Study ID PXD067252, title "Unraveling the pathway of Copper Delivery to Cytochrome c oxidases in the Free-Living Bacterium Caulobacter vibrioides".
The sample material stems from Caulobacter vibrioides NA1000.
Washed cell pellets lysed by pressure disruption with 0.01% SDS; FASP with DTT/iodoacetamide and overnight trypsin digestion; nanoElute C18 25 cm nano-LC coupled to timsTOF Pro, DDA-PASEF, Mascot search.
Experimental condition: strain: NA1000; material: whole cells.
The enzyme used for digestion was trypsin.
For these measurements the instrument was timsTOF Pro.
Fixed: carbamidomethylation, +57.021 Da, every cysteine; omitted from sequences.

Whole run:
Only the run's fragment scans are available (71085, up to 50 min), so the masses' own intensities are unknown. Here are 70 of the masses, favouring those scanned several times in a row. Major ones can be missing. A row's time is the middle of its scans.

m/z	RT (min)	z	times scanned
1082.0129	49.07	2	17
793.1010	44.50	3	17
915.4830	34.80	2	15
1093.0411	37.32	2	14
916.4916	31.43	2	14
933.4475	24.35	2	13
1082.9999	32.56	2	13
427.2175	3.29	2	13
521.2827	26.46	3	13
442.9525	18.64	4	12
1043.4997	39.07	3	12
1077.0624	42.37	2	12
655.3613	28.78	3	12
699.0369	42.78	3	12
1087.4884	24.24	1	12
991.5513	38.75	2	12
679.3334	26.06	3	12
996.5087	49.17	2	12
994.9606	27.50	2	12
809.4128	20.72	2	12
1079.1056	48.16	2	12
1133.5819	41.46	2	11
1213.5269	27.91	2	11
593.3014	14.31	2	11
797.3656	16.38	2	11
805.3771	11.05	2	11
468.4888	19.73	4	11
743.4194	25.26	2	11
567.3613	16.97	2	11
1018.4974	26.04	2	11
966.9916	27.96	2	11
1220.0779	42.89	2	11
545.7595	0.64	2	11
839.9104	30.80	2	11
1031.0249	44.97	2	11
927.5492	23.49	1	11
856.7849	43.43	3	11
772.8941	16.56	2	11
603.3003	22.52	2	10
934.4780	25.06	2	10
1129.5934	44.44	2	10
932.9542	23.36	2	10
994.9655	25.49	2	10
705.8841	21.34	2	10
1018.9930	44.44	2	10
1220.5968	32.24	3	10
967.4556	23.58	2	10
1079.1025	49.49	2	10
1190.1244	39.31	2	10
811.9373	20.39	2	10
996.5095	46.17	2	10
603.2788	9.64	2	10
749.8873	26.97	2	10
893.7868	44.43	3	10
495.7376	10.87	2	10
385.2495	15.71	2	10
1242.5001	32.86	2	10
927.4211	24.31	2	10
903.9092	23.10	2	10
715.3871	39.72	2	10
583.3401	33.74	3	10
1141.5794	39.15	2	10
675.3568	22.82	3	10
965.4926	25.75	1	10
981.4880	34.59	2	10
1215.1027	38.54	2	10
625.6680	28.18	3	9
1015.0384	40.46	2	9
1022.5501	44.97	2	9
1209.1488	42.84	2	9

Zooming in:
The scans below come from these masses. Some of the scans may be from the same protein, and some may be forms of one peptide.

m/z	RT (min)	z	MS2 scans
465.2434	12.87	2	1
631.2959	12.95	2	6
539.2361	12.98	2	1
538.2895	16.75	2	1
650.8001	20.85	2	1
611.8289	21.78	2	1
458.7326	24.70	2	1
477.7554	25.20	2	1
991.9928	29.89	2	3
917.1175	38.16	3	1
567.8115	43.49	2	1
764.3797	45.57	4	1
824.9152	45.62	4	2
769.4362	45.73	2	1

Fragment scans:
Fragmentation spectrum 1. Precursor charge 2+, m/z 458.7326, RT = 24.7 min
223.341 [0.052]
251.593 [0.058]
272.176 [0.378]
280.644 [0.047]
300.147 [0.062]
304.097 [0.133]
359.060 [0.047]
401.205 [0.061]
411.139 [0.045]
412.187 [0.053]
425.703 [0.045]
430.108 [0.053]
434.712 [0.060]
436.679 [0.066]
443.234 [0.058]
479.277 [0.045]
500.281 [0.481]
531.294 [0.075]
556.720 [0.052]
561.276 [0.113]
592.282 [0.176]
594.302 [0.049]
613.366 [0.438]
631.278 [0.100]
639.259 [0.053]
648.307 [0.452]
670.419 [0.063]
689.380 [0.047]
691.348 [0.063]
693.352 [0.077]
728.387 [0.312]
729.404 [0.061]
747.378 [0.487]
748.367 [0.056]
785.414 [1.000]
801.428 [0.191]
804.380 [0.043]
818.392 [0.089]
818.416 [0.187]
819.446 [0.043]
Putative IDs:
- MGDLVEPR	99%
Protein: DNA gyrase subunit B (gyrB, B8GXQ0)
Explained peaks:
y2 272.176
b3 304.097
y4 500.281
y5 613.366
y6 728.387
y7 785.414

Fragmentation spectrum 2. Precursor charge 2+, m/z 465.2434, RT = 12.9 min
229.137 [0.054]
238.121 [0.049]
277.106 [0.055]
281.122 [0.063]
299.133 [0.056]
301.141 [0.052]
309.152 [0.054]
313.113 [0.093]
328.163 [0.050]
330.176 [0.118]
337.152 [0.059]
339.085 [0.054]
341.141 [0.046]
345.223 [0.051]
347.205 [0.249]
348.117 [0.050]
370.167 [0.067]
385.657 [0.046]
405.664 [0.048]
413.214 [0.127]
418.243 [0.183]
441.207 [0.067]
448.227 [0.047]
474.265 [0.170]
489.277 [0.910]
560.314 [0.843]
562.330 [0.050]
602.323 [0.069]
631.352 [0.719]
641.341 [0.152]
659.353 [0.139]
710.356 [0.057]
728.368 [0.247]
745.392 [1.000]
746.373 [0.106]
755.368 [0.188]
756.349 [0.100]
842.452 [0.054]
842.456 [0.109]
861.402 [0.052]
Putative IDs:
- SPNAAAAATR	99%
Protein: DNA gyrase subunit B (gyrB, B8GXQ0)
Explained peaks:
b3-H2O 281.122
b3 299.133
int NAAA 328.163
y3-NH3 330.176
y3 347.205
b4 370.167
y9-NH3^2 413.214
y4 418.243
b5 441.207
y5 489.277
y6 560.314
y7 631.352
y8-NH3 728.368
y8 745.392
b9 755.368
y9 842.452

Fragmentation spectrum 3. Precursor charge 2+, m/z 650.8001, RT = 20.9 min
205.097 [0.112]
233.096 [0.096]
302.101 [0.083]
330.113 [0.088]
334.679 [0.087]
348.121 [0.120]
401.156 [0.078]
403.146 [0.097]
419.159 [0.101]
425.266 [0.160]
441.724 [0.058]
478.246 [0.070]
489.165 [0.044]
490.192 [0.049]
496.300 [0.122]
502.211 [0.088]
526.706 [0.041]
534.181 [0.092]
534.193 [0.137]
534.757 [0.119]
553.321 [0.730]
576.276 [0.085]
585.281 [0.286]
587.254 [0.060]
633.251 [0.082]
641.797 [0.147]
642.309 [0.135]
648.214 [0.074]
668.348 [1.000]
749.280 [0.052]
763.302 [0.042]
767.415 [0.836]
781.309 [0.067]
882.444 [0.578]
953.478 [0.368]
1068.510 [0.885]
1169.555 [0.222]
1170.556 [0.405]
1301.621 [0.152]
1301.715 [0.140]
Putative IDs:
- MTDADVDGAHIR	99%
Protein: DNA gyrase subunit B (gyrB, B8GXQ0)
Explained peaks:
a2 205.097
b2 233.096
b3-H2O 330.113
y6^2 334.679
b3 348.121
int TDAD 403.146
b4 419.159
y3 425.266
y8^2 441.724
y4 496.300
b5 534.181
y10^2 534.757
y5 553.321
y11-H2O^2 576.276
y11^2 585.281
b6 633.251
prec-H2O^2 641.797
y6 668.348
y7 767.415
y8 882.444
y9 953.478
y10 1068.510
y11 1169.555

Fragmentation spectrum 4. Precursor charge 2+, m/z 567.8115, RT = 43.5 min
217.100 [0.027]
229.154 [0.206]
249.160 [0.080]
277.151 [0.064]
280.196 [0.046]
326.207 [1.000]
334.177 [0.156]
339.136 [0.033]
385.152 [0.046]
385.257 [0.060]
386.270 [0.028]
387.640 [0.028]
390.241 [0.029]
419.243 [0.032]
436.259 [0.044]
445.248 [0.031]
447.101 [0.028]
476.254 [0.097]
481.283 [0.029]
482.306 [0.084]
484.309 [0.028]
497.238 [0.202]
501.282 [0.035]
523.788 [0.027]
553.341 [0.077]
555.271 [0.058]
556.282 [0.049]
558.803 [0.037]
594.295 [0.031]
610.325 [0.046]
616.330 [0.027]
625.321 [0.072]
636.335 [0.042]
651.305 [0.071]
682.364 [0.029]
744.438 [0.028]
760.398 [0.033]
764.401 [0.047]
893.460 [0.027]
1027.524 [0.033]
Putative IDs:
- GYIYIAQPPL	99%
Protein: DNA gyrase subunit B (gyrB, B8GXQ0)
Explained peaks:
y2 229.154
int YI-CO 249.160
int YI 277.151
y3 326.207
b3 334.177
int IYI 390.241
b4 497.238
prec-H2O^2 558.803
b5 610.325

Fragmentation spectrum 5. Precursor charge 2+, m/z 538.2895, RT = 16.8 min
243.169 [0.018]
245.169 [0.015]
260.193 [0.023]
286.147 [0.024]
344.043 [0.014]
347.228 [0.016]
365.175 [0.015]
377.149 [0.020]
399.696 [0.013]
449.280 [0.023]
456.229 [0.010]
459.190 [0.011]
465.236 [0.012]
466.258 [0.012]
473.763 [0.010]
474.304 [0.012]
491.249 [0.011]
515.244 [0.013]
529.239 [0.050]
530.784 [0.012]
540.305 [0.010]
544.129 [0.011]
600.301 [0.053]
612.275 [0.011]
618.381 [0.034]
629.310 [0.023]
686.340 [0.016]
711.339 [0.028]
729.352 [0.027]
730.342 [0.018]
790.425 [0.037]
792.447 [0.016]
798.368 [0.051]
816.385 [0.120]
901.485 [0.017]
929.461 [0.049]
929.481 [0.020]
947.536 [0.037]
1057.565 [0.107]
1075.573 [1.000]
Putative IDs:
- ERGDAVTSLK	99%
Protein: DNA gyrase subunit B (gyrB, B8GXQ0)
Explained peaks:
y2-NH3 243.169
y2 260.193
b2 286.147
y3 347.228
b7^2 365.175
b8-H2O^2 399.696
b9-H2O^2 456.229
b9^2 465.236
y9^2 473.763
b5 529.239
y6 618.381
b7-H2O 711.339
b7 729.352
y8 790.425
b8-H2O 798.368
b8 816.385
b9 929.461
prec 1075.573

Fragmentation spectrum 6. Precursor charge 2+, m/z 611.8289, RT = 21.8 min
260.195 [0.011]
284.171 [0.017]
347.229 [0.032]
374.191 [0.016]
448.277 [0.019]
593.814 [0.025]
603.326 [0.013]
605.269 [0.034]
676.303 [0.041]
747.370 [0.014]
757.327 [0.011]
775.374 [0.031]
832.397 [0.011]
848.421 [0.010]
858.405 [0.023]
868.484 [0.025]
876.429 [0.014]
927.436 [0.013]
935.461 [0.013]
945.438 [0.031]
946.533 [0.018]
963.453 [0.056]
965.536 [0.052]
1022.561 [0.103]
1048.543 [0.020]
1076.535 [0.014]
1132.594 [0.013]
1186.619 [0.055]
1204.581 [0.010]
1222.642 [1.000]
Relative to scan 5, the neutral mass is about 147.08 Da heavier. Shared peaks include that scan's y2 and y3. Moved by the same mass: scan 5's b5 to 676.303 (b6 here), b7 to 876.429 (b8 here), b8 to 963.453 (b9 here), b9 to 1076.535 (b10 here).
Putative IDs:
- FERGDAVTSLK	90%
Protein: DNA gyrase subunit B (gyrB, B8GXQ0)
Explained peaks:
y2 260.195
y3 347.229
y4 448.277
b5 605.269
b6 676.303
b7 775.374
a8 848.421
b8-H2O 858.405
b8 876.429
a9 935.461
b9-H2O 945.438
y9 946.533
b9 963.453
a10 1048.543
b10 1076.535
prec 1222.642

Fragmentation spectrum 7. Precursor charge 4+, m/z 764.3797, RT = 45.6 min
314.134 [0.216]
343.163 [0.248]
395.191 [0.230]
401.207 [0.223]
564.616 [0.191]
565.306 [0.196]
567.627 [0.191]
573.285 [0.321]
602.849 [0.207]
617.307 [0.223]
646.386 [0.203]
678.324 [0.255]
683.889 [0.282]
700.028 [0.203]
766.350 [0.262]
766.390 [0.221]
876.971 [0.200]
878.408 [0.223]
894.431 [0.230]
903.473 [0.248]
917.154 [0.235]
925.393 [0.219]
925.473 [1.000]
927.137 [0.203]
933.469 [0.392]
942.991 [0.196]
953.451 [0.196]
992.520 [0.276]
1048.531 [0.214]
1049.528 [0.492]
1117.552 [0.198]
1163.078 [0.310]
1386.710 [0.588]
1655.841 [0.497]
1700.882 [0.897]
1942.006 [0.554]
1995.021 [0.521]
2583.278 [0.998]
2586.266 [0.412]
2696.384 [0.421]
Putative IDs:
- AGETLTGTEVTFFPSKDTFAFIEFDRK	90%
Protein: DNA gyrase subunit B (gyrB, B8GXQ0)
Explained peaks:
y3-NH3 401.207
y4 565.306
y14^3 567.627
b6 573.285
y17^2 1048.531
y14 1700.882
y16 1995.021
y22 2583.278
y23 2696.384

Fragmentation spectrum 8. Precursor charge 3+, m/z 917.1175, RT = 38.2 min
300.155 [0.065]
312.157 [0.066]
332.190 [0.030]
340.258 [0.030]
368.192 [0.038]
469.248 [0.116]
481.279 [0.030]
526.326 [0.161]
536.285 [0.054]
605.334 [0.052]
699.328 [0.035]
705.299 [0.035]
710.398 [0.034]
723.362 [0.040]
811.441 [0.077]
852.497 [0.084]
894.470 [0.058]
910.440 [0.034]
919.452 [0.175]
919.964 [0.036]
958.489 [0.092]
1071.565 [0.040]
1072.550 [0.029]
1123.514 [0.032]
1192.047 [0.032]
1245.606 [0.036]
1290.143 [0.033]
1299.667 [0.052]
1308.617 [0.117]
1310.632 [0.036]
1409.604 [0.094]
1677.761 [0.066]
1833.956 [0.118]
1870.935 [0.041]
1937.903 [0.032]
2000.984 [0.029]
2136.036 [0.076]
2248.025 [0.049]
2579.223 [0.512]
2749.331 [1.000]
Putative IDs:
- GIPVDMHEGEGVSAAEVIM[Oxidation]TQLHAGGK	90%
Protein: DNA gyrase subunit B (gyrB, B8GXQ0)
Explained peaks:
int AEV 300.155
int PVD 312.157
y4 332.190
y5 469.248
y10^2 536.285
y7 710.398
y8 811.441
y9 958.489
y10 1071.565
y23^2 1192.047
y12 1299.667
y19 1870.935
y25 2579.223
prec 2749.331

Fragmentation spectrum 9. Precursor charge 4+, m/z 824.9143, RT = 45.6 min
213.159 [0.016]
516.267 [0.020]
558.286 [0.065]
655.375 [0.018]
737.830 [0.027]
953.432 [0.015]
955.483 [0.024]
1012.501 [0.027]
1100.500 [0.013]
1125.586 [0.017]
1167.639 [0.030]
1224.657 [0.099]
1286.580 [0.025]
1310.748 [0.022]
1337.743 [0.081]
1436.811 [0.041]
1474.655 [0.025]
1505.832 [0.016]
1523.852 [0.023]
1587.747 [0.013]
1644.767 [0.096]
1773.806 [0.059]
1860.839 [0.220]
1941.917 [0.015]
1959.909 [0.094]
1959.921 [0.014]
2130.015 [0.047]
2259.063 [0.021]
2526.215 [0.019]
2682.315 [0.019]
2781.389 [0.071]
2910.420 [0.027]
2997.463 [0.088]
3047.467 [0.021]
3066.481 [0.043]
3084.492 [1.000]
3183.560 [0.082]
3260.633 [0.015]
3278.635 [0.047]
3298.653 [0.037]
Putative IDs:
- LVSSEVRPAVEGLVSEGLSTWFEEHPNEAK	99%
Protein: DNA gyrase subunit B (gyrB, B8GXQ0)
Explained peaks:
b2 213.159
b5 516.267
y5 558.286
y12^2 737.830
y8 953.432
y9 1100.500
b11 1167.639
b12 1224.657
y10 1286.580
b13 1337.743
b14 1436.811
y12 1474.655
b15-H2O 1505.832
b15 1523.852
y13 1587.747
y14 1644.767
y15 1773.806
y16 1860.839
y17 1959.909
y19 2130.015
y20 2259.063
y23 2526.215
y24 2682.315
y25 2781.389
y26 2910.420
y27 2997.463
y28-H2O 3066.481
y28 3084.492
y29 3183.560

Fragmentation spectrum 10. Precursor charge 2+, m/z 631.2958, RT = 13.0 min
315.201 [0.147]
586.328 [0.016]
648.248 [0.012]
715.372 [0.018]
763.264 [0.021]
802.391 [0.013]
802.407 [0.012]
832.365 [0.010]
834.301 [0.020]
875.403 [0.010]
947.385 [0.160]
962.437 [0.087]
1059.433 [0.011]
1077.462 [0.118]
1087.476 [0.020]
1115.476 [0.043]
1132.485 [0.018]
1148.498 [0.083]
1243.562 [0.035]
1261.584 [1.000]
Putative IDs:
- LADCSERDPAK	99%
Protein: DNA gyrase subunit B (gyrB, B8GXQ0)
Explained peaks:
y3 315.201
y5 586.328
y6 715.372
y7 802.407
b7 832.365
b8 947.385
y8 962.437
y9 1077.462
a10 1087.476
b10 1115.476
y10 1148.498
prec 1261.584

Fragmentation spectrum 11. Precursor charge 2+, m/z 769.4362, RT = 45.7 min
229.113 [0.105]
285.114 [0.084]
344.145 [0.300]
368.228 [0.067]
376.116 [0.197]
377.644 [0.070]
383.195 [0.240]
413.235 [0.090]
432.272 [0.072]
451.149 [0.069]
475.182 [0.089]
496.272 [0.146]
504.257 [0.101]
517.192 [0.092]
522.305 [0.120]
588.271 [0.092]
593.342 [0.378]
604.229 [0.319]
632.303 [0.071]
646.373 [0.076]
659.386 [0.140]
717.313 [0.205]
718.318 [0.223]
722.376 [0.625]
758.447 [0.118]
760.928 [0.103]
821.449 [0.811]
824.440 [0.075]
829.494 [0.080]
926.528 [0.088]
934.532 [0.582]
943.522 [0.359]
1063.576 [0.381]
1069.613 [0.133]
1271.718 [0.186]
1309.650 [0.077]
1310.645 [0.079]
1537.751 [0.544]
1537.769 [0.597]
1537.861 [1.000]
Putative IDs:
- GPLDLVNAVLDAGRK	90%
Protein: DNA gyrase subunit B (gyrB, B8GXQ0)
Explained peaks:
b4 383.195
b5 496.272
y6 659.386
y7 758.447
prec-NH3^2 760.928
y8 829.494
y9 943.522
prec 1537.861
Likely also present: DLDMELVEAYLAR, charge 2, m/z 769.38; its peaks: b3 344.145, b4 475.182, y4 522.305, y5 593.342, b5 604.229, b6 717.313, y7 821.449, y8 934.532, y9 1063.576, y11 1309.650

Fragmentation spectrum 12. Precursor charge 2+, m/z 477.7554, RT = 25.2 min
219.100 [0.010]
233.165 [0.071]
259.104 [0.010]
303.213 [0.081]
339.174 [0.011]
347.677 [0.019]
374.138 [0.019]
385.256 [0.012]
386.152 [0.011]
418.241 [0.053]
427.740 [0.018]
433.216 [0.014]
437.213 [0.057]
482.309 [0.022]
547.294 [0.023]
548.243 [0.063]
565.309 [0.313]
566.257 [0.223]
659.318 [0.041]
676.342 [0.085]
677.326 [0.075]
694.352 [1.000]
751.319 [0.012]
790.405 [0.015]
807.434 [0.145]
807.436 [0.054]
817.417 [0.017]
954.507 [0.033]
Putative IDs:
- FIEFDRK	99%
Protein: DNA gyrase subunit B (gyrB, B8GXQ0)
Explained peaks:
a2 233.165
y2 303.213
y5^2 347.677
y3 418.241
y4-H2O 547.294
int EFDR 548.243
y4 565.309
y5-H2O 676.342
y5-NH3 677.326
y5 694.352
y6-NH3 790.405
y6 807.436
prec 954.507

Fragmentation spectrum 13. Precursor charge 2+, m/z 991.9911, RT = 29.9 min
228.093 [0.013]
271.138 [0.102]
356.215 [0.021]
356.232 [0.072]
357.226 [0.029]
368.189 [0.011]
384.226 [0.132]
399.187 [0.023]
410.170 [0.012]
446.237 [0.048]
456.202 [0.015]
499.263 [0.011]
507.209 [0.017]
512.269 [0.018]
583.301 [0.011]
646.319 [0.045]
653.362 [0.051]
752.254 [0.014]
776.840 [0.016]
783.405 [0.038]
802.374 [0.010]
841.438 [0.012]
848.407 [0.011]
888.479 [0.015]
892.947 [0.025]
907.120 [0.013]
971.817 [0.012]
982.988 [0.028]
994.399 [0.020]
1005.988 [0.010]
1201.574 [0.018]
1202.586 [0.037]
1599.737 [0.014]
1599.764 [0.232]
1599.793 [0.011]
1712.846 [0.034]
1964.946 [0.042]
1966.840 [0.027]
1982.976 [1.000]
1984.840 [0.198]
Putative IDs:
- AQALPTAEGPSQSVAEAAER	90%
Protein: MobA-like NTP transferase domain protein (CCNA_01211, A0A0H3C7K8)
Explained peaks:
b3 271.138
a4 356.232
b4 384.226
int PTAE 399.187
y4 446.237
y6 646.319
b7 653.362
y17-NH3^2 848.407
prec-H2O^2 982.988
y12 1201.574
y16 1599.764
y17 1712.846
prec 1982.976

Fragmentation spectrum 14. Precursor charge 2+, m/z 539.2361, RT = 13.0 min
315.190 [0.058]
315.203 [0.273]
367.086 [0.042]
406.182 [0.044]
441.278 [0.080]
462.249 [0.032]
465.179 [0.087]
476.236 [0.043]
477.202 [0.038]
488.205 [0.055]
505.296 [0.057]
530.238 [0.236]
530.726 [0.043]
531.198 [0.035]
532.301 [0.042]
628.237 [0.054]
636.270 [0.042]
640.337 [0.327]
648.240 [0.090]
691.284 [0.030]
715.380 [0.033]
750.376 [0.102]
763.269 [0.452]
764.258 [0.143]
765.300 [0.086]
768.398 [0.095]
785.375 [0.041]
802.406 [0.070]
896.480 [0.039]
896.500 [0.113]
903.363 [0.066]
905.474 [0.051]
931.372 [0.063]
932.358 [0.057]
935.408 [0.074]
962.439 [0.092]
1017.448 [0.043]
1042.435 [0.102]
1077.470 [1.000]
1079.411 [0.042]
Relative to scan 10, this peptide measures about 184.12 Da lighter. The peaks in common include that scan's y3, y6, y7 and y8. Shifted by that mass: that scan's b7 to 648.240 (b5 here), b8 to 763.269 (b6 here).
Putative IDs:
- DCSERDPAK	99%
Protein: DNA gyrase subunit B (gyrB, B8GXQ0)
Explained peaks:
y3 315.203
prec-H2O^2 530.238
prec-NH3^2 530.726
b5 648.240
y6 715.380
b6 763.269
y7-NH3 785.375
y7 802.406
y8 962.439
prec 1077.470

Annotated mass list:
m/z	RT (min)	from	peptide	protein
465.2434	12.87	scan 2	SPNAAAAATR	gyrB
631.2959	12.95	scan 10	LADCSERDPAK	gyrB
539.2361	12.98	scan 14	DCSERDPAK	gyrB
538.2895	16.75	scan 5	ERGDAVTSLK	gyrB
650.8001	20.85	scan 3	MTDADVDGAHIR	gyrB
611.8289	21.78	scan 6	FERGDAVTSLK	gyrB
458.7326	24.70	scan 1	MGDLVEPR	gyrB
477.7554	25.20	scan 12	FIEFDRK	gyrB
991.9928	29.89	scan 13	AQALPTAEGPSQSVAEAAER	MobA-like NTP transferase domain protein (A0A0H3C7K8)
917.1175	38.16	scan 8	GIPVDMHEGEGVSAAEVIM[Oxidation]TQLHAGGK	gyrB
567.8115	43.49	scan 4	GYIYIAQPPL	gyrB
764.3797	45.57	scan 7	AGETLTGTEVTFFPSKDTFAFIEFDRK	gyrB
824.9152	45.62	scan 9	LVSSEVRPAVEGLVSEGLSTWFEEHPNEAK	gyrB
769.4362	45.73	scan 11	GPLDLVNAVLDAGRK	gyrB

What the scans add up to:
- Scans 1, 2, 3, 4, 5, 6, 7, 8, 9, 10, 11, 12 and 14: 13 peptides of DNA gyrase subunit B (gyrB, B8GXQ0). These scans cover residues 82-108, 150-160, 174-200, 357-386, 424-434, 513-524, 542-551, 634-643, 720-734 and 783-790 of its 805 residues.